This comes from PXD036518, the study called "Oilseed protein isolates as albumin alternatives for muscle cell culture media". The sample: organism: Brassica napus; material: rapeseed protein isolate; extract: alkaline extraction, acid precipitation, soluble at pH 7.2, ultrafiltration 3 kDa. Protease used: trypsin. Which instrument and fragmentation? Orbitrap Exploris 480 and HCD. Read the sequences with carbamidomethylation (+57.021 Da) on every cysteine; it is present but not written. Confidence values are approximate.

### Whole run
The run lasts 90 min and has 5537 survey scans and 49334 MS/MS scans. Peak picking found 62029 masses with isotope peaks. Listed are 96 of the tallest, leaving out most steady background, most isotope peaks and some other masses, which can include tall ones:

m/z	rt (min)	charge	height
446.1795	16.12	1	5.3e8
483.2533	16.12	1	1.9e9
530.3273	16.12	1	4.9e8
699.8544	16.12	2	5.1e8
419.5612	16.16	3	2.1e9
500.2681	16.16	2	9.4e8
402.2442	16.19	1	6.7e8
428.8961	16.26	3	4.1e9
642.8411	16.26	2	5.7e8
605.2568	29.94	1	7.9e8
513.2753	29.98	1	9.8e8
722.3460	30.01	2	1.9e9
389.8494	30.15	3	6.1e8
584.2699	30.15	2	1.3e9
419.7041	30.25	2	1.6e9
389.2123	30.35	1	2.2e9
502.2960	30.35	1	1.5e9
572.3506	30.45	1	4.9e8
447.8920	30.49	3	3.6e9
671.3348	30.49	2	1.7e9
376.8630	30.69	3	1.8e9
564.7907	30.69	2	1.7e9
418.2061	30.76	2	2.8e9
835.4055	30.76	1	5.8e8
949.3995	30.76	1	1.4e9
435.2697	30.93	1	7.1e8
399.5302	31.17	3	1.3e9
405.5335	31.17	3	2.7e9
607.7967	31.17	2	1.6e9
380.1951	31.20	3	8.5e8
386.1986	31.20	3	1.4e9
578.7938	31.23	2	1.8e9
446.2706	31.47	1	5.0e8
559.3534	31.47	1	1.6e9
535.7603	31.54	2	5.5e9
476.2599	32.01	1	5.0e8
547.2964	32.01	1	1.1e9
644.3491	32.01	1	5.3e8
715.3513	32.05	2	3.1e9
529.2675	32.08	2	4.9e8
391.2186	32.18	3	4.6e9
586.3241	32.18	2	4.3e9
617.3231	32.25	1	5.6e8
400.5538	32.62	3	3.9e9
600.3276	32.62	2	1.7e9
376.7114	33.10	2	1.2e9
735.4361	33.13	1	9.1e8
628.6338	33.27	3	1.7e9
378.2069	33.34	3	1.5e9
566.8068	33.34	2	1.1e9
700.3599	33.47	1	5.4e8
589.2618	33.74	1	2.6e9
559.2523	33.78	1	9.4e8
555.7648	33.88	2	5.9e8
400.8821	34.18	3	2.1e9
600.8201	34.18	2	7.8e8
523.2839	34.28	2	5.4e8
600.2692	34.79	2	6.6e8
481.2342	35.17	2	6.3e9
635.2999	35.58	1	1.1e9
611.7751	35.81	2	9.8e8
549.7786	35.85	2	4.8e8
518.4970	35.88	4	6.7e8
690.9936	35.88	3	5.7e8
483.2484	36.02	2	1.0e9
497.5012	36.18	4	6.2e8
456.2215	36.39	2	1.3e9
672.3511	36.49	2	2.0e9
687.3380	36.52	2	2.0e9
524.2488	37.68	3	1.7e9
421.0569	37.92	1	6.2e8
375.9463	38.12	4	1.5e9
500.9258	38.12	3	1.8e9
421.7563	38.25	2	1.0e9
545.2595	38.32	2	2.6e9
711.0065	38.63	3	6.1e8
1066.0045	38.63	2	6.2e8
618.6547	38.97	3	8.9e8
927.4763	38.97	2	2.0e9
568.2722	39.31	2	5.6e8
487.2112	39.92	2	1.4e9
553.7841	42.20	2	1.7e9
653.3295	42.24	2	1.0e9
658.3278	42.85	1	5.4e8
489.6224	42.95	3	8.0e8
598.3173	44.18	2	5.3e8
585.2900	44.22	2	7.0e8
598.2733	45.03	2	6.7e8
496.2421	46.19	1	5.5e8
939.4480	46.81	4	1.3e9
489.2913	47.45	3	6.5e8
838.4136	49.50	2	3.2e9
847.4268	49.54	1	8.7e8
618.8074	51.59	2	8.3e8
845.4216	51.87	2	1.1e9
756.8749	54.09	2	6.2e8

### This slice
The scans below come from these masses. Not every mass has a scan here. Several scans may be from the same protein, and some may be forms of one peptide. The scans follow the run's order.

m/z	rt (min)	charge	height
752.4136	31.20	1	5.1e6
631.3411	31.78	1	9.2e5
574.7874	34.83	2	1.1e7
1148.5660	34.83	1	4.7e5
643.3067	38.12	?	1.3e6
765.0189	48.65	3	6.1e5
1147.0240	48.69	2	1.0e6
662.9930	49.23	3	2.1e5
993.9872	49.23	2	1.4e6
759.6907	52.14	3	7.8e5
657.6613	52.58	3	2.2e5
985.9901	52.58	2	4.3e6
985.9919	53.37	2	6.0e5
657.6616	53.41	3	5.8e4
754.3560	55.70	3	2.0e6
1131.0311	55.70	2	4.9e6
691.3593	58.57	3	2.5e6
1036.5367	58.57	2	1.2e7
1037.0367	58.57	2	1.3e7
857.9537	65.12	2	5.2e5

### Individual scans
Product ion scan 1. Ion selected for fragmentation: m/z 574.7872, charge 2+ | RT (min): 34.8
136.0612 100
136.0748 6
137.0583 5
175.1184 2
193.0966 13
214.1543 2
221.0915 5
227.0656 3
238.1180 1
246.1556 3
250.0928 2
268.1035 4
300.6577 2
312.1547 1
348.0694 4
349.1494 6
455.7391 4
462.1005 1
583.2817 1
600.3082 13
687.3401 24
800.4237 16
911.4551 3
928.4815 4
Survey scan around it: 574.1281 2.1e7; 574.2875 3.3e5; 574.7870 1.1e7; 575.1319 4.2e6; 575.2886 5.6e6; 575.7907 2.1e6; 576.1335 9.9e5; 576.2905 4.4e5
ID: GYQISPQEAR
Chance of being right: 0.99
Lower-ranked matches: none close
Assigned peaks: Imm-Y at 136.0748, y1 at 175.1184, a2 at 193.0966, b2 at 221.0915, y2 at 246.1556, y5^2 at 300.6577, b3 at 349.1494, y8-H2O^2 at 455.7391, y5-NH3 at 583.2817, y5 at 600.3082, y6 at 687.3401, y7 at 800.4237, y8-NH3 at 911.4551, y8 at 928.4815

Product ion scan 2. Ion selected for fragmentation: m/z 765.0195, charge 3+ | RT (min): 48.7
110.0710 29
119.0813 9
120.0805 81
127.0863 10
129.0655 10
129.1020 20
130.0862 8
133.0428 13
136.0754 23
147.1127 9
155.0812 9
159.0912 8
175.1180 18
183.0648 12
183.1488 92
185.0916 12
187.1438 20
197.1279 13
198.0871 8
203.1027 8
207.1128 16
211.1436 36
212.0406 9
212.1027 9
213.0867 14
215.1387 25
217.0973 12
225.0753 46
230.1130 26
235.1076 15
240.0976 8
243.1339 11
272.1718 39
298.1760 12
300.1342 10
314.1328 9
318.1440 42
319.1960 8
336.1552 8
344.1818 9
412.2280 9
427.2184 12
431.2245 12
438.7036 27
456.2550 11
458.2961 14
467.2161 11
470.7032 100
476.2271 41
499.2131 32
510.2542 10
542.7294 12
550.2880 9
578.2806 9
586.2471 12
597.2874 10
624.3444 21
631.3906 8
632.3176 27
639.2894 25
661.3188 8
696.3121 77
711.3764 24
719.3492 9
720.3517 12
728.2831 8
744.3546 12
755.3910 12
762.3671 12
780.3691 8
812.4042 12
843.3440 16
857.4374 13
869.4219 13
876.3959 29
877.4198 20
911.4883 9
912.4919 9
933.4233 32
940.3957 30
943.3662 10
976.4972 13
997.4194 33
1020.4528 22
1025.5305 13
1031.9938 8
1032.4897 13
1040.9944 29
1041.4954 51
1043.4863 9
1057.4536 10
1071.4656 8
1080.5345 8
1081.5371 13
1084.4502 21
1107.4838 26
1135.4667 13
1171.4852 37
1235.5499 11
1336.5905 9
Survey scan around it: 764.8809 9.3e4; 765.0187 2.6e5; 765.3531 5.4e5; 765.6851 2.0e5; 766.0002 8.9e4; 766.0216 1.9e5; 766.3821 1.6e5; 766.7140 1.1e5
ID: FSTLETTLTQSSGPM(ox)GYGM(ox)PR
Chance of being right: 0.99
Lower-ranked matches: none close
Assigned peaks: Imm-F at 120.0805, Imm-Y at 136.0754, y1 at 175.1180, a2 at 207.1128, b2-H2O at 217.0973, b2 at 235.1076, y2 at 272.1718, b3-H2O at 318.1440, b3 at 336.1552, int. TLE at 344.1818, y4-CH4SO at 412.2280, b4-H2O at 431.2245, y8-CH4SO^2 at 438.7036, y9-CH4SO^2 at 467.2161, y8^2 at 470.7032, y4 at 476.2271, y9^2 at 499.2131, y10^2 at 542.7294, a5 at 550.2880, b5 at 578.2806, y11^2 at 586.2471, y6-CH4SO at 632.3176, y5 at 639.2894, b6-H2O at 661.3188, y6 at 696.3121, b7-H2O at 762.3671, b7 at 780.3691, y7 at 843.3440, y8-CH4SO at 876.3959, y9-CH4SO at 933.4233, y8 at 940.3957, b9-H2O at 976.4972, y9 at 997.4194, y10-CH4SO at 1020.4528, y10 at 1084.4502, y11-CH4SO at 1107.4838, y11 at 1171.4852, y12-CH4SO at 1235.5499, y13-CH4SO at 1336.5905

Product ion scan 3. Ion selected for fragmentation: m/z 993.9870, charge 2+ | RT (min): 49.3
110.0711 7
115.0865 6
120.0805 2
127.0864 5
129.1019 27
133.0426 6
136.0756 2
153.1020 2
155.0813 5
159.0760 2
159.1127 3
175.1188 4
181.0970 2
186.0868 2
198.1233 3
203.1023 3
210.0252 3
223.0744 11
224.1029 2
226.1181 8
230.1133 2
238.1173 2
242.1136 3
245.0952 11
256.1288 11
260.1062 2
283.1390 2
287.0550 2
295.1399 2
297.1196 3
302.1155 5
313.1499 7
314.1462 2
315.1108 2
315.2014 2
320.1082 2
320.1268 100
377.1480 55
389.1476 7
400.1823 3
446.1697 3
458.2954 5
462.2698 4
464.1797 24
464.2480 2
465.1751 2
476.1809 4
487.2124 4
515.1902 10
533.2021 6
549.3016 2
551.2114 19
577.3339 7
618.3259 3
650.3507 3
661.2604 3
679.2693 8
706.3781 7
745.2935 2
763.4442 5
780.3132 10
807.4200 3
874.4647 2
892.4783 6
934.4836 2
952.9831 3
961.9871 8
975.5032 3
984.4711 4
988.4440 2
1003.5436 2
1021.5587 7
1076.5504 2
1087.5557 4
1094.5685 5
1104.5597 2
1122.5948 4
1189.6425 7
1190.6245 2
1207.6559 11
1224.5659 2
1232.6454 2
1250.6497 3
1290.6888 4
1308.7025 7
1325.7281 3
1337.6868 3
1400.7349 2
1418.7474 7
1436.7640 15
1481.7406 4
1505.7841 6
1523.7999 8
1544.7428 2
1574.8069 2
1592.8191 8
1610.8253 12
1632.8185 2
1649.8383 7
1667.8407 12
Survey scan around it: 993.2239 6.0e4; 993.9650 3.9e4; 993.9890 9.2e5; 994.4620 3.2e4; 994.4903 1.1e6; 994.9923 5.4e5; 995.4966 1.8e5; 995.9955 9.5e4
ID: SVKFSTLETTLTQSSGPM(ox)G
Chance of being right: 0.98
Lower-ranked matches: none close
Assigned peaks: Imm-F at 120.0805, int. GP-CO at 127.0864, int. GP at 155.0813, y2-CH4SO at 159.0760, a2 at 159.1127, int. TT at 203.1023, y2 at 223.0744, int. SGP-H2O at 224.1029, int. TQ at 230.1133, int. SGP at 242.1136, int. PM(ox) at 245.0952, y3-CH4SO at 256.1288, y3-H2O at 302.1155, y4-CH4SO at 313.1499, b3 at 315.2014, y3 at 320.1268, y4 at 377.1480, int. SGPM(ox) at 389.1476, y5-CH4SO at 400.1823, y5-H2O at 446.1697, b4 at 462.2698, y5 at 464.1797, int. KFST at 464.2480, y6-CH4SO at 487.2124, y6-H2O at 533.2021, b5 at 549.3016, y6 at 551.2114, b6 at 650.3507, y7-H2O at 661.2604, y7 at 679.2693, y8 at 780.3132, b8-H2O at 874.4647, b8 at 892.4783, parent-CH4SO^2 at 961.9871, b9-H2O at 975.5032, b10-H2O at 1076.5504, b10 at 1094.5685, b11-H2O at 1189.6425, b11-NH3 at 1190.6245, b11 at 1207.6559, b12-H2O at 1290.6888, b12 at 1308.7025, b13-H2O at 1418.7474, b13 at 1436.7640, b14-H2O at 1505.7841, b14 at 1523.7999, b15-H2O at 1592.8191, b15 at 1610.8253, b16-H2O at 1649.8383, b16 at 1667.8407

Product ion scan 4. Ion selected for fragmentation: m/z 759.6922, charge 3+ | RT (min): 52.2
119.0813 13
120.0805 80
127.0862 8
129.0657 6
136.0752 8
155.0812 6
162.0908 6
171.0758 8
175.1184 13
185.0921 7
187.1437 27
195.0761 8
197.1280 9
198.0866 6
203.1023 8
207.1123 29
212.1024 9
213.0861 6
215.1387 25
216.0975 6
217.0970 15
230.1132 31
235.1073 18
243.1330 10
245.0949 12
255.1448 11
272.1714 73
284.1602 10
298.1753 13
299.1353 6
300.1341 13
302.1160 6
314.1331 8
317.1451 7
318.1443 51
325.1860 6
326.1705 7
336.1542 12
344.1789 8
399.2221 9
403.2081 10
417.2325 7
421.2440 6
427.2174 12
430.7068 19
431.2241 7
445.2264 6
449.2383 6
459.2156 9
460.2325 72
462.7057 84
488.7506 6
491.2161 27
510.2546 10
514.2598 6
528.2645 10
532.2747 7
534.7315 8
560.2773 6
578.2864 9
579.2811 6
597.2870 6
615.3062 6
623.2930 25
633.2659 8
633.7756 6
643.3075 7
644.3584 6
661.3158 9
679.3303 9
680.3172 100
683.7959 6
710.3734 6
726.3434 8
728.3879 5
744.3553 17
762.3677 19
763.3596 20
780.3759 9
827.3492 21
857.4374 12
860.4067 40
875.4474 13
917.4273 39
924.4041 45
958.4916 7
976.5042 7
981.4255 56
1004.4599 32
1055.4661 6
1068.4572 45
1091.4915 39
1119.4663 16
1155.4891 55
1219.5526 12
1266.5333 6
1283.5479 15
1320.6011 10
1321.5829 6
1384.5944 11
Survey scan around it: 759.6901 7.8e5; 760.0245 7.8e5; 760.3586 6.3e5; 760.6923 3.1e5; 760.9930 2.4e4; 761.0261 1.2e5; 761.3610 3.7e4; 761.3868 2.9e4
Compared with scan 2, the neutral mass is about 15.98 Da lighter. Recurring here: scan 2's b2, b3, b5, b7, y1 and y2. Moved by the same mass, divided by the ion's charge: scan 2's y5 to 623.2930, y6 to 680.3172, y7 to 827.3492, y8 to 924.4041, y8^2 to 462.7057.
ID: FSTLETTLTQSSGPM(ox)GYGMPR
Chance of being right: 0.99
Lower-ranked matches: none close
Assigned peaks: Imm-F at 120.0805, int. GP-CO at 127.0862, Imm-Y at 136.0752, int. GP at 155.0812, y1 at 175.1184, int. TT-H2O at 185.0921, int. TL-CO at 187.1437, int. TL-H2O at 197.1280, int. QS-H2O at 198.0866, int. TT at 203.1023, a2 at 207.1123, int. TQ-H2O at 212.1024, int. TL at 215.1387, int. QS at 216.0975, b2-H2O at 217.0970, int. TQ at 230.1132, b2 at 235.1073, int. LE at 243.1330, int. PM(ox) at 245.0949, y2-NH3 at 255.1448, y2 at 272.1714, int. TQS-H2O at 299.1353, int. GPM(ox) at 302.1160, int. TQS at 317.1451, b3-H2O at 318.1443, int. TLE-H2O at 326.1705, b3 at 336.1542, int. TLE at 344.1789, y3 at 403.2081, int. TTLT at 417.2325, a4 at 421.2440, y8-CH4SO^2 at 430.7068, b4-H2O at 431.2241, int. TLET at 445.2264, b4 at 449.2383, y9-CH4SO^2 at 459.2156, y4 at 460.2325, y8^2 at 462.7057, y9^2 at 491.2161, y10^2 at 534.7315, b5 at 578.2864, y5 at 623.2930, y12-H2O^2 at 633.2659, b6-H2O at 661.3158, b6 at 679.3303, y6 at 680.3172, y13-H2O^2 at 683.7959, b7-H2O at 762.3677, b7 at 780.3759, y7 at 827.3492, y8-CH4SO at 860.4067, b8-H2O at 875.4474, y9-CH4SO at 917.4273, y8 at 924.4041, b9-H2O at 976.5042, y9 at 981.4255, y10-CH4SO at 1004.4599, y10 at 1068.4572, y11-CH4SO at 1091.4915, y11 at 1155.4891, y12-CH4SO at 1219.5526, y12 at 1283.5479, y13-CH4SO at 1320.6011, y13 at 1384.5944

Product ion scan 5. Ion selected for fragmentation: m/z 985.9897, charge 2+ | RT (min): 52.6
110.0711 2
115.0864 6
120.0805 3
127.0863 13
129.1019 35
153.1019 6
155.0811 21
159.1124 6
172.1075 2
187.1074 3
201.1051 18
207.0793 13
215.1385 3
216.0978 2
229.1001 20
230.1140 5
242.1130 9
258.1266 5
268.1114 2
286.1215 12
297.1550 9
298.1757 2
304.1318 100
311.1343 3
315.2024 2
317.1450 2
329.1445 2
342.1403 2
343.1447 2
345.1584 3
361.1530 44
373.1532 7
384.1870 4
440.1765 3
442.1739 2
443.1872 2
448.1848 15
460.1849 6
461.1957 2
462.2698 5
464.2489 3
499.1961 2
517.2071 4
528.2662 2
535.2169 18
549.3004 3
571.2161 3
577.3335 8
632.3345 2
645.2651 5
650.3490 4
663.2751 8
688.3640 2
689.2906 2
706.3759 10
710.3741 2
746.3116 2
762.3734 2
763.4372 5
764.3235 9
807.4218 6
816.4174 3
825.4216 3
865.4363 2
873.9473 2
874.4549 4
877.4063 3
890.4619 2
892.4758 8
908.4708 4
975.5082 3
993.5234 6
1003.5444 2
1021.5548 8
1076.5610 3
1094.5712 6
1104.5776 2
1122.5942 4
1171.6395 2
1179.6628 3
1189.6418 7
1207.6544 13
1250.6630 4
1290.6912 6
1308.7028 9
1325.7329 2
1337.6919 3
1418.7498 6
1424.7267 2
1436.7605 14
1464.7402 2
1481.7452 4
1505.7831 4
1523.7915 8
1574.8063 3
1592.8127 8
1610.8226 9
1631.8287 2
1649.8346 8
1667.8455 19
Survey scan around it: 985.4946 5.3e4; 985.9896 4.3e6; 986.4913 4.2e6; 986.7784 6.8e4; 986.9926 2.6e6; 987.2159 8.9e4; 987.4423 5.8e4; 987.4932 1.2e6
Relative to scan 3, this peptide measures about 15.99 Da lighter. Shared peaks include that scan's b8, b10, b11, b12, b13, b14, b15 and b16. Shifted by that mass: that scan's y2 to 207.0793, y3 to 304.1318, y4 to 361.1530, y5 to 448.1848, y6 to 535.2169.
ID: SVKFSTLETTLTQSSGPMG
Chance of being right: 0.99
Lower-ranked matches: none close
Assigned peaks: Imm-F at 120.0805, int. GP-CO at 127.0863, int. GP at 155.0811, a2 at 159.1124, b2 at 187.1074, int. PM-CO at 201.1051, y2 at 207.0793, int. TL at 215.1385, int. QS at 216.0978, int. PM at 229.1001, int. TQ at 230.1140, int. SGP at 242.1130, y3-H2O at 286.1215, b3-NH3 at 298.1757, y3 at 304.1318, b3 at 315.2024, int. TQS at 317.1450, int. SSGP at 329.1445, y4-H2O at 343.1447, y4 at 361.1530, int. SGPM at 373.1532, y5 at 448.1848, b4 at 462.2698, int. KFST at 464.2489, y6-H2O at 517.2071, y6 at 535.2169, b5 at 549.3004, b6-H2O at 632.3345, y7-H2O at 645.2651, b6 at 650.3490, y7 at 663.2751, b13-NH3^2 at 710.3741, y8-H2O at 746.3116, b7 at 763.4372, y8 at 764.3235, b16-H2O^2 at 825.4216, b17-H2O^2 at 873.9473, b17-H2O^2 13C at 874.4549, y9 at 877.4063, b8 at 892.4758, b9-H2O at 975.5082, b9 at 993.5234, b10-H2O at 1076.5610, b10 at 1094.5712, a11 at 1179.6628, b11-H2O at 1189.6418, b11 at 1207.6544, b12-H2O at 1290.6912, b12 at 1308.7028, b13-H2O at 1418.7498, b13 at 1436.7605, b14-H2O at 1505.7831, b14 at 1523.7915, b15-H2O at 1592.8127, b15 at 1610.8226, b16-H2O at 1649.8346, b16 at 1667.8455

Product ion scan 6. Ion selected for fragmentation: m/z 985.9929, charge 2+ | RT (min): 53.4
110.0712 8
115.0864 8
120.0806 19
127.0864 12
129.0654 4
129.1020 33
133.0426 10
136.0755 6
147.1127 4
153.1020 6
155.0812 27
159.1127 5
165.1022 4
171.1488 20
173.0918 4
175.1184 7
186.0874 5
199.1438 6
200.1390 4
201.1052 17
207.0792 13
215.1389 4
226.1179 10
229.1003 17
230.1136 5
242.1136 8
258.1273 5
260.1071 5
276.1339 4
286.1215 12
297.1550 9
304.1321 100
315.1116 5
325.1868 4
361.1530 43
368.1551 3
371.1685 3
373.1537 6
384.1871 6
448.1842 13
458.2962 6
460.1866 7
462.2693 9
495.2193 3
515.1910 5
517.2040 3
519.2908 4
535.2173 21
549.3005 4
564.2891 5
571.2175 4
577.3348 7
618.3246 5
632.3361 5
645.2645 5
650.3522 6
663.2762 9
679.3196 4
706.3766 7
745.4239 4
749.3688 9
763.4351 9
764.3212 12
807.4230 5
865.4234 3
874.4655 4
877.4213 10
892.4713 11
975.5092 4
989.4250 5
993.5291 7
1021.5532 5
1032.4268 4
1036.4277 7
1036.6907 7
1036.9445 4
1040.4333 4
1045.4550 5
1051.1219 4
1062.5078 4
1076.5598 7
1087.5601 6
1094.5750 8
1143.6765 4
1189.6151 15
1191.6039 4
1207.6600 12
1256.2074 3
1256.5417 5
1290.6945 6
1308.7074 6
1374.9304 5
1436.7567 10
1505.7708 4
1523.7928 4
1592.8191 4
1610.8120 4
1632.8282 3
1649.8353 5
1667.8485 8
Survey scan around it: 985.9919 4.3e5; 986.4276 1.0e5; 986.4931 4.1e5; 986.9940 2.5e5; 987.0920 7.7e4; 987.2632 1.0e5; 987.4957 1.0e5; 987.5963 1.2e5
Same precursor as scan 5. Shared peaks include scan 5's y2, y3, y4, y5, y6, y7, y8 and y9.
ID: SVKFSTLETTLTQSSGPMG
Chance of being right: 0.99
Lower-ranked matches: none close
Assigned peaks: Imm-F at 120.0806, int. GP-CO at 127.0864, int. GP at 155.0812, a2 at 159.1127, int. PM-CO at 201.1052, y2 at 207.0792, int. TL at 215.1389, int. PM at 229.1003, int. TQ at 230.1136, int. SGP at 242.1136, y3-H2O at 286.1215, y3 at 304.1321, y4 at 361.1530, int. SGPM at 373.1537, y5 at 448.1842, b4 at 462.2693, y6-H2O at 517.2040, y6 at 535.2173, b5 at 549.3005, b6-H2O at 632.3361, y7-H2O at 645.2645, b6 at 650.3522, y7 at 663.2762, b7-H2O at 745.4239, b7 at 763.4351, y8 at 764.3212, b8-H2O at 874.4655, y9 at 877.4213, b8 at 892.4713, b9-H2O at 975.5092, b9 at 993.5291, b10-H2O at 1076.5598, b10 at 1094.5750, b11 at 1207.6600, b12-H2O at 1290.6945, b12 at 1308.7074, b13 at 1436.7567, b14-H2O at 1505.7708, b14 at 1523.7928, b15-H2O at 1592.8191, b15 at 1610.8120, b16-H2O at 1649.8353, b16 at 1667.8485

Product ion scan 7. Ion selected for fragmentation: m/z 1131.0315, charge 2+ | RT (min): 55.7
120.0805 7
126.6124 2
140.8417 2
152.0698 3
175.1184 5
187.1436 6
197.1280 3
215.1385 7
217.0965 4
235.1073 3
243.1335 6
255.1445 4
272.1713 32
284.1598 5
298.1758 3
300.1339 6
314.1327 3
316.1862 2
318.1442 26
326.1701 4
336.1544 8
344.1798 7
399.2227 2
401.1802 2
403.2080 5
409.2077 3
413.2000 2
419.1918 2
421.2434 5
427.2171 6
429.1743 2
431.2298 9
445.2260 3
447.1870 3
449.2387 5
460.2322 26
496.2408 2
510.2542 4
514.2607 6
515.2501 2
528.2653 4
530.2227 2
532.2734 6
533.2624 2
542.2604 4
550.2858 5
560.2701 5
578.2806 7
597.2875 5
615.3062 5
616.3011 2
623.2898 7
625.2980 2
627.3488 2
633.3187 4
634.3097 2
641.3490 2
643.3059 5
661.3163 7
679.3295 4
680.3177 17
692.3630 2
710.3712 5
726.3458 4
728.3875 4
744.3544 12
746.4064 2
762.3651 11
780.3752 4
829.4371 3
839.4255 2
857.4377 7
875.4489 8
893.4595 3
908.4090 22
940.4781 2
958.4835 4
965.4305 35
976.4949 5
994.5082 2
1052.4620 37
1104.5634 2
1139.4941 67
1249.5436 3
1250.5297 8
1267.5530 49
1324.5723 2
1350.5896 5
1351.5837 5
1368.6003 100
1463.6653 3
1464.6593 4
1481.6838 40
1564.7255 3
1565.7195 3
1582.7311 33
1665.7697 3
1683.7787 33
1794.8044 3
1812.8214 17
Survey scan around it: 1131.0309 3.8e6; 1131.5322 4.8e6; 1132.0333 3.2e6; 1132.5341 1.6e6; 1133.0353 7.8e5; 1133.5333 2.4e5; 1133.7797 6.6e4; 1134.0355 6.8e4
Compared with scan 4, the neutral mass is about 16.01 Da lighter. Recurring here: scan 4's b6, b7, y1, y2, y3, y4, y5 and y6. Shifted by that mass: scan 4's y8 to 908.4090, y9 to 965.4305, y10 to 1052.4620, y11 to 1139.4941, y12 to 1267.5530.
ID: FSTLETTLTQSSGPMGYGMPR
Chance of being right: 0.99
Lower-ranked matches: none close
Assigned peaks: Imm-F at 120.0805, y1 at 175.1184, int. TL-CO at 187.1436, int. TL-H2O at 197.1280, int. TL at 215.1385, b2-H2O at 217.0965, b2 at 235.1073, int. LE at 243.1335, y2-NH3 at 255.1445, y2 at 272.1713, int. TTL-H2O at 298.1758, int. TTL at 316.1862, b3-H2O at 318.1442, int. TLE-H2O at 326.1701, b3 at 336.1544, int. TLE at 344.1798, y3 at 403.2080, a4 at 421.2434, b4-H2O at 431.2298, int. TLET at 445.2260, b4 at 449.2387, y4 at 460.2322, a5 at 550.2858, b5-H2O at 560.2701, b5 at 578.2806, y5 at 623.2898, b6-H2O at 661.3163, b6 at 679.3295, y6 at 680.3177, b7-H2O at 762.3651, b7 at 780.3752, b8-H2O at 875.4489, b8 at 893.4595, y8 at 908.4090, y9 at 965.4305, b9-H2O at 976.4949, b9 at 994.5082, y10 at 1052.4620, b10-H2O at 1104.5634, y11 at 1139.4941, y12-H2O at 1249.5436, y12-NH3 at 1250.5297, y12 at 1267.5530, y13-H2O at 1350.5896, y13-NH3 at 1351.5837, y13 at 1368.6003, y14-H2O at 1463.6653, y14-NH3 at 1464.6593, y14 at 1481.6838, b15-NH3 at 1564.7255, b15-NH3 13C at 1565.7195, y15 at 1582.7311, y16-H2O at 1665.7697, y16 at 1683.7787, y17-H2O at 1794.8044, y17 at 1812.8214

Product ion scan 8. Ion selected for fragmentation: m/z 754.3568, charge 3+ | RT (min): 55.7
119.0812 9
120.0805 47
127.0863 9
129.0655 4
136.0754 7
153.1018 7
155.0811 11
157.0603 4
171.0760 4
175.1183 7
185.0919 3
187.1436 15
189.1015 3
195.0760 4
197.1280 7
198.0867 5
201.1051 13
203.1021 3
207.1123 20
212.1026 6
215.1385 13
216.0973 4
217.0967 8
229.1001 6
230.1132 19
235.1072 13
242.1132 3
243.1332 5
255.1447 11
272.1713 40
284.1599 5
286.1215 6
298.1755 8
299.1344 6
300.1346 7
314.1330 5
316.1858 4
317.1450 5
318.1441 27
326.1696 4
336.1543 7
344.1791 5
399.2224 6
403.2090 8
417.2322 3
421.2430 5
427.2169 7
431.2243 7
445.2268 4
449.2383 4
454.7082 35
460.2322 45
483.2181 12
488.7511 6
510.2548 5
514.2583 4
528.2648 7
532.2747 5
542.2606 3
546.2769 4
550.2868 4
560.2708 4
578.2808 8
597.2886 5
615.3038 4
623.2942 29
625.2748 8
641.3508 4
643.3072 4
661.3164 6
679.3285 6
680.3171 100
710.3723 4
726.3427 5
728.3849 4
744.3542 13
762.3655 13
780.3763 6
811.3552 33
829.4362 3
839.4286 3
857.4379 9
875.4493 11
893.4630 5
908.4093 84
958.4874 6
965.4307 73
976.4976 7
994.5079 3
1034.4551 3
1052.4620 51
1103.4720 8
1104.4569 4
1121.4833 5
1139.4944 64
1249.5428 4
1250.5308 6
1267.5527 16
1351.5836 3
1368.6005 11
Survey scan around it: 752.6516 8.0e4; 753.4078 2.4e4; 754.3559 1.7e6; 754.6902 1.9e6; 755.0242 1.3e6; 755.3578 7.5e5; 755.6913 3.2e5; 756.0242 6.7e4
Same neutral mass as scan 7, in a different charge state and at about the same time. Recurring here: that scan's y5, y6, y8, y9, y10, y11, y12 and y13.
ID: FSTLETTLTQSSGPMGYGMPR
Chance of being right: 0.99
Lower-ranked matches: none close
Assigned peaks: Imm-F at 120.0805, int. GP-CO at 127.0863, Imm-Y at 136.0754, int. GP at 155.0811, y1 at 175.1183, int. TT-H2O at 185.0919, int. TL-CO at 187.1436, int. TL-H2O at 197.1280, int. QS-H2O at 198.0867, int. PM-CO at 201.1051, int. TT at 203.1021, a2 at 207.1123, int. TQ-H2O at 212.1026, int. TL at 215.1385, int. QS at 216.0973, b2-H2O at 217.0967, int. PM at 229.1001, int. TQ at 230.1132, b2 at 235.1072, int. SGP at 242.1132, int. LE at 243.1332, y2-NH3 at 255.1447, y2 at 272.1713, int. GPM at 286.1215, int. TTL-H2O at 298.1755, int. TQS-H2O at 299.1344, int. TTL at 316.1858, int. TQS at 317.1450, b3-H2O at 318.1441, int. TLE-H2O at 326.1696, b3 at 336.1543, int. TLE at 344.1791, y3 at 403.2090, int. TTLT at 417.2322, a4 at 421.2430, b4-H2O at 431.2243, int. TLET at 445.2268, b4 at 449.2383, y8^2 at 454.7082, y4 at 460.2322, y9^2 at 483.2181, a5 at 550.2868, b5-H2O at 560.2708, b5 at 578.2808, y5 at 623.2942, y12-H2O^2 at 625.2748, b6-H2O at 661.3164, b6 at 679.3285, y6 at 680.3171, b7-H2O at 762.3655, b7 at 780.3763, y7 at 811.3552, b8-H2O at 875.4493, b8 at 893.4630, y8 at 908.4093, y9 at 965.4307, b9-H2O at 976.4976, b9 at 994.5079, y10-H2O at 1034.4551, y10 at 1052.4620, y11-H2O at 1121.4833, y11 at 1139.4944, y12-H2O at 1249.5428, y12-NH3 at 1250.5308, y12 at 1267.5527, y13-NH3 at 1351.5836, y13 at 1368.6005

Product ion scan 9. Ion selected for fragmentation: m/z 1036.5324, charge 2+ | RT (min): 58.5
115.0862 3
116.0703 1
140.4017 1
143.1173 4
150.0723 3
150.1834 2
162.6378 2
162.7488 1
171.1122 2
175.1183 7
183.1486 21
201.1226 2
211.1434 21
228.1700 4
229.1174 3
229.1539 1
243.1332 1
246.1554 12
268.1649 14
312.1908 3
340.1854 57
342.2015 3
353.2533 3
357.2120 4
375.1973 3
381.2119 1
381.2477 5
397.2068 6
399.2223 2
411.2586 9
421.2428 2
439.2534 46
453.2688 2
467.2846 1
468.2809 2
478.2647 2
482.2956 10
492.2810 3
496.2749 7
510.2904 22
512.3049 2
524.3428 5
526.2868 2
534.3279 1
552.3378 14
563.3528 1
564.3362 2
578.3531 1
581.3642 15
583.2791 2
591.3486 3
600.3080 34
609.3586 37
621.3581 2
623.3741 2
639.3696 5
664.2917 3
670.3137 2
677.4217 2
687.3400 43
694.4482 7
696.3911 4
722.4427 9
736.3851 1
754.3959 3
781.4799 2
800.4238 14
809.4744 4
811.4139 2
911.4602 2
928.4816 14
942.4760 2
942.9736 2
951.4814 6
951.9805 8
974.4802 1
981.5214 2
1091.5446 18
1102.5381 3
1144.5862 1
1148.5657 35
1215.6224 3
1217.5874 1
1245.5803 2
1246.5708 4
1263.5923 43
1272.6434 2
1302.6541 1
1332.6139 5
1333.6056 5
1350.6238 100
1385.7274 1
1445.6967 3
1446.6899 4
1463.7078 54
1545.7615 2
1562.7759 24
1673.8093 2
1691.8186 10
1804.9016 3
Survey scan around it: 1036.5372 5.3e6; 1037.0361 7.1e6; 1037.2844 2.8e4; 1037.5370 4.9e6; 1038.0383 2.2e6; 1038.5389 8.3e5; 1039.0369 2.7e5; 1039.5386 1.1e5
Relative to scan 1, this peptide measures about 923.49 Da heavier. The peaks in common include that scan's y1, y2, y5, y6, y7 and y8. Shifted by that mass: that scan's b2 to 1144.5862 (b11 here), b3 to 1272.6434 (b12 here).
ID: GLPLEVISN(deam)GYQISPQEAR
Chance of being right: 0.99
Lower-ranked matches: none close
Assigned peaks: a2 at 143.1173, b2 at 171.1122, y1 at 175.1183, int. LP-CO at 183.1486, int. IS at 201.1226, int. LP at 211.1434, int. EV at 229.1174, int. LE at 243.1332, y2 at 246.1554, b3 at 268.1649, int. PLE at 340.1854, int. LEV at 342.2015, a4 at 353.2533, y3 at 375.1973, b4 at 381.2477, int. PLEV at 439.2534, int. LPLE at 453.2688, a5 at 482.2956, b5-H2O at 492.2810, b5 at 510.2904, int. PLEVI at 552.3378, a6 at 581.3642, y5-NH3 at 583.2791, b6-H2O at 591.3486, y5 at 600.3080, b6 at 609.3586, int. PLEVIS at 639.3696, y6-NH3 at 670.3137, y6 at 687.3400, a7 at 694.4482, b7 at 722.4427, a8 at 781.4799, y7 at 800.4238, b8 at 809.4744, y8-NH3 at 911.4602, y8 at 928.4816, y17-H2O^2 at 942.4760, y17-NH3^2 at 942.9736, y17^2 at 951.4814, y17^2 13C at 951.9805, b10 at 981.5214, y9 at 1091.5446, b11 at 1144.5862, y10 at 1148.5657, y11-H2O at 1245.5803, y11-NH3 at 1246.5708, y11 at 1263.5923, b12 at 1272.6434, y12-H2O at 1332.6139, y12-NH3 at 1333.6056, y12 at 1350.6238, b13 at 1385.7274, y13-H2O at 1445.6967, y13-NH3 at 1446.6899, y13 at 1463.7078, y14-NH3 at 1545.7615, y14 at 1562.7759, y15-H2O at 1673.8093, y15 at 1691.8186, y16 at 1804.9016

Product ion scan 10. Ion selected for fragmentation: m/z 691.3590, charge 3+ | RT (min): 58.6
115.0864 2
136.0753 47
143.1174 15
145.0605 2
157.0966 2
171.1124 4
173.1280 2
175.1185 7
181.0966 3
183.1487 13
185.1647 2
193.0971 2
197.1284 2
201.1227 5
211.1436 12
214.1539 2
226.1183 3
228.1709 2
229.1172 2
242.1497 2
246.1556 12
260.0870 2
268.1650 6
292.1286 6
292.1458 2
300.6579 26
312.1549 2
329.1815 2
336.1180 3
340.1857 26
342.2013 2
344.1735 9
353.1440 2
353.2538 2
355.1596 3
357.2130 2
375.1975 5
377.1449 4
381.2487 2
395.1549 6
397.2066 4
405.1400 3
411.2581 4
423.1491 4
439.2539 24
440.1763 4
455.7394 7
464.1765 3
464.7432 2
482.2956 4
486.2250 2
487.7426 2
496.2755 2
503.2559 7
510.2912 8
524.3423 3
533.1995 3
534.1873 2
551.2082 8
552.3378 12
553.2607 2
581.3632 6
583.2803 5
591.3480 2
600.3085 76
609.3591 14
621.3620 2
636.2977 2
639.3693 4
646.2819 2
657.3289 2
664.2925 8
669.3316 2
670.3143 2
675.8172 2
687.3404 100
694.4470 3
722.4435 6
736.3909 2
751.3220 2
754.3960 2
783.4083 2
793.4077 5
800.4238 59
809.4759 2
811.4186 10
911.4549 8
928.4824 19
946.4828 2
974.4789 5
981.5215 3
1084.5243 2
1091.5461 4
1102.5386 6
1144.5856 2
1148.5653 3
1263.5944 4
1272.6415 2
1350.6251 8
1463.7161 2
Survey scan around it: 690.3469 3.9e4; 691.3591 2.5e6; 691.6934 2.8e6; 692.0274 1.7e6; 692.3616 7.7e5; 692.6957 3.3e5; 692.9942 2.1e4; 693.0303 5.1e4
The same neutral mass as scan 9, in a different charge state and at about the same time. The peaks in common include that scan's y6, y7, y8, y9, y10, y11, y12 and y13.
ID: GLPLEVISN(deam)GYQISPQEAR
Chance of being right: 0.99
Lower-ranked matches: none close
Assigned peaks: Imm-Y at 136.0753, a2 at 143.1174, b2 at 171.1124, int. IS-CO at 173.1280, y1 at 175.1185, int. LP-CO at 183.1487, int. IS at 201.1227, int. LP at 211.1436, int. QI-CO at 214.1539, int. PQ at 226.1183, int. EV at 229.1172, int. QI at 242.1497, y2 at 246.1556, int. SN(deam)G at 260.0870, b3 at 268.1650, int. YQ at 292.1286, y5-NH3^2 at 292.1458, y5^2 at 300.6579, int. QIS at 329.1815, int. N(deam)GY at 336.1180, int. PLE at 340.1857, int. LEV at 342.2013, y6^2 at 344.1735, a4 at 353.2538, int. PQE at 355.1596, y3 at 375.1975, b4 at 381.2487, int. SN(deam)GY at 423.1491, int. PLEV at 439.2539, y8-H2O^2 at 455.7394, int. N(deam)GYQ at 464.1765, y8^2 at 464.7432, a5 at 482.2956, y4-NH3 at 486.2250, y4 at 503.2559, b5 at 510.2912, int. PLEVI at 552.3378, a6 at 581.3632, y5-NH3 at 583.2803, b6-H2O at 591.3480, y5 at 600.3085, b6 at 609.3591, int. PLEVIS at 639.3693, y6-H2O at 669.3316, y6-NH3 at 670.3143, y12^2 at 675.8172, y6 at 687.3404, a7 at 694.4470, b7 at 722.4435, y7 at 800.4238, b8 at 809.4759, y8-NH3 at 911.4549, y8 at 928.4824, b10 at 981.5215, y9 at 1091.5461, b11 at 1144.5856, y10 at 1148.5653, y11 at 1263.5944, b12 at 1272.6415, y12 at 1350.6251, y13 at 1463.7161

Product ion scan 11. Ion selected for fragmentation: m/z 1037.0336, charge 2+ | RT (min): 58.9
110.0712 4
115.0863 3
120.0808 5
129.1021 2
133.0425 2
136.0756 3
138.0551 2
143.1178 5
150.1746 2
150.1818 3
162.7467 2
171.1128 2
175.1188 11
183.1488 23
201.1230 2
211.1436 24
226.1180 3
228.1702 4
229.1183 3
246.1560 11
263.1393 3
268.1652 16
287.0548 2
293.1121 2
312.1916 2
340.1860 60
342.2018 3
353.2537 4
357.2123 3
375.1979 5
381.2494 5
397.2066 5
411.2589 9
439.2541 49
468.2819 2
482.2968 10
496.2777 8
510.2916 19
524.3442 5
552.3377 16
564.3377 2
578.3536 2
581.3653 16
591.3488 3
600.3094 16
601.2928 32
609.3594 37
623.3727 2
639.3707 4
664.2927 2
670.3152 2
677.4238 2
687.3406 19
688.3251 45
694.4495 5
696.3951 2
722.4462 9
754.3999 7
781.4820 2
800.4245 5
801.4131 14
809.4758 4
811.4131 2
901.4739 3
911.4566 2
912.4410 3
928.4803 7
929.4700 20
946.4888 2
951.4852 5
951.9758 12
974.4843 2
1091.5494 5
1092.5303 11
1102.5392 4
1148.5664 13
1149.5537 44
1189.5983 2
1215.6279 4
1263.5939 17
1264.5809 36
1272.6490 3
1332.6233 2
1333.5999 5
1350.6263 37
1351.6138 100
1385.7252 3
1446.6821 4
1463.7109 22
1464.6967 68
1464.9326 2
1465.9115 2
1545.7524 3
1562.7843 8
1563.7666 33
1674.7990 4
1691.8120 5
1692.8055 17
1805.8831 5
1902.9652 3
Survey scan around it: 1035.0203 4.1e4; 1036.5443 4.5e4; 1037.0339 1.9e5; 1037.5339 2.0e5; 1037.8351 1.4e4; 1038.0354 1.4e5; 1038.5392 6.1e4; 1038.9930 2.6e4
Against scan 10, the neutral mass is about 1.00 Da heavier. Shared peaks include that scan's b5, b6, b7, b8, b12, y1, y2 and y3. Moved by the same mass: that scan's y5 to 601.2928, y6 to 688.3251, y7 to 801.4131, y8 to 929.4700, y9 to 1092.5303.
ID: GLPLEVISN(deam)GYQISPQ(deam)EAR
Chance of being right: 0.90
Lower-ranked matches: none close
Assigned peaks: Imm-Y at 136.0756, a2 at 143.1178, b2 at 171.1128, y1 at 175.1188, int. LP-CO at 183.1488, int. IS at 201.1230, int. LP at 211.1436, int. EV at 229.1183, y2 at 246.1560, b3 at 268.1652, int. PLE at 340.1860, int. LEV at 342.2018, a4 at 353.2537, y3 at 375.1979, b4 at 381.2494, int. PLEV at 439.2541, a5 at 482.2968, b5 at 510.2916, int. PLEVI at 552.3377, a6 at 581.3653, b6-H2O at 591.3488, y5 at 601.2928, b6 at 609.3594, int. PLEVIS at 639.3707, y6-H2O at 670.3152, y6 at 688.3251, a7 at 694.4495, b7 at 722.4462, a8 at 781.4820, y7 at 801.4131, b8 at 809.4758, y8-H2O at 911.4566, y8-NH3 at 912.4410, y8 at 929.4700, y17^2 at 951.9758, y9 at 1092.5303, y10 at 1149.5537, y11 at 1264.5809, b12 at 1272.6490, y12-H2O at 1333.5999, y12 at 1351.6138, b13 at 1385.7252, y13-H2O at 1446.6821, y13 at 1464.6967, y14-H2O at 1545.7524, y14 at 1563.7666, y15-H2O at 1674.7990, y15 at 1692.8055, y16 at 1805.8831

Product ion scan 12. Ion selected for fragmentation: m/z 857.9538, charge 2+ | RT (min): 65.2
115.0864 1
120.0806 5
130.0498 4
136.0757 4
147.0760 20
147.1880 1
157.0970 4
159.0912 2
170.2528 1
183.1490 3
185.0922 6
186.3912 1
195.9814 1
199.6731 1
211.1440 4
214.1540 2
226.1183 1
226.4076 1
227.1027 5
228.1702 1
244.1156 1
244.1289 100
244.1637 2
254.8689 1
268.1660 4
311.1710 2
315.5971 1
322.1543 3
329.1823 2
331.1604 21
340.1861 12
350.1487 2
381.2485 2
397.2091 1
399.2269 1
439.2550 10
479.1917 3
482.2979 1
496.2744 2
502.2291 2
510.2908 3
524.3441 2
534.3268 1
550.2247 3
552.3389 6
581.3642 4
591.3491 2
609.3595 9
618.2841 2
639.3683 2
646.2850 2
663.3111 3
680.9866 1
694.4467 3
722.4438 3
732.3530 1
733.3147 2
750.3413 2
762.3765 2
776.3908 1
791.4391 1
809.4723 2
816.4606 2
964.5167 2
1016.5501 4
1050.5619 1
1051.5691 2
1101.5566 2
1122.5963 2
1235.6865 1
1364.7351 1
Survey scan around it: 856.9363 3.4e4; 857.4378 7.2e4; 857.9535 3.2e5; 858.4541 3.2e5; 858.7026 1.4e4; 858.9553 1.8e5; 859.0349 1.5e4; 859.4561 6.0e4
Relative to scan 9, the neutral mass is about 357.16 Da lighter. The peaks in common include scan 9's b3, b4, b5, b6, b7 and b8.
ID: GLPLEVISNGYQISPQ
Chance of being right: 0.99
Lower-ranked matches: none close
Assigned peaks: y1-NH3 at 130.0498, Imm-Y at 136.0757, y1 at 147.0760, int. SP-CO at 157.0970, int. LP-CO at 183.1490, int. SP at 185.0922, int. LP at 211.1440, y2-H2O at 226.1183, y2-NH3 at 227.1027, y2 at 244.1289, b3 at 268.1660, int. QIS-H2O at 311.1710, int. QIS at 329.1823, y3 at 331.1604, int. PLE at 340.1861, b4 at 381.2485, int. PLEV at 439.2550, a5 at 482.2979, b5 at 510.2908, int. PLEVI at 552.3389, a6 at 581.3642, b6-H2O at 591.3491, b6 at 609.3595, int. PLEVIS at 639.3683, a7 at 694.4467, b7 at 722.4438, b8 at 809.4723

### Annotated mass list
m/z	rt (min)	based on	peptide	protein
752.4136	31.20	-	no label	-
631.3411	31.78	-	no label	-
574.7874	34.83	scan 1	GYQISPQEAR	CRU4
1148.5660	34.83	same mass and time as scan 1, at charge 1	GYQISPQEAR	CRU4
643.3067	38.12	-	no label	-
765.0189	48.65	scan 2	FSTLETTLTQSSGPM(ox)GYGM(ox)PR	CRU4
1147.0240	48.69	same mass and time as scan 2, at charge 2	FSTLETTLTQSSGPM(ox)GYGM(ox)PR	CRU4
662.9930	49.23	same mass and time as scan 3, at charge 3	SVKFSTLETTLTQSSGPM(ox)G	CRU4
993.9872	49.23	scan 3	SVKFSTLETTLTQSSGPM(ox)G	CRU4
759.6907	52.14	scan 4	FSTLETTLTQSSGPM(ox)GYGMPR	CRU4
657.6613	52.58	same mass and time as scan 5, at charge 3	SVKFSTLETTLTQSSGPMG	CRU4
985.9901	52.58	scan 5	SVKFSTLETTLTQSSGPMG	CRU4
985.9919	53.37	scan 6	SVKFSTLETTLTQSSGPMG	CRU4
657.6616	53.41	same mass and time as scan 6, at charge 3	SVKFSTLETTLTQSSGPMG	CRU4
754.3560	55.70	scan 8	FSTLETTLTQSSGPMGYGMPR	CRU4
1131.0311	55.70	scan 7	FSTLETTLTQSSGPMGYGMPR	CRU4
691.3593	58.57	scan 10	GLPLEVISN(deam)GYQISPQEAR	CRU4
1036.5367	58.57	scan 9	GLPLEVISN(deam)GYQISPQEAR	CRU4
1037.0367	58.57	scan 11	GLPLEVISN(deam)GYQISPQ(deam)EAR	CRU4
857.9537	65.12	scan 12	GLPLEVISNGYQISPQ	CRU4

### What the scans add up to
- Scans 1, 2, 3, 4, 5, 6, 7, 8, 9, 10, 11 and 12: 5 peptides of Cruciferin CRU4 (CRU4, P33522). These scans cover residues 420-462 of its 465 residues.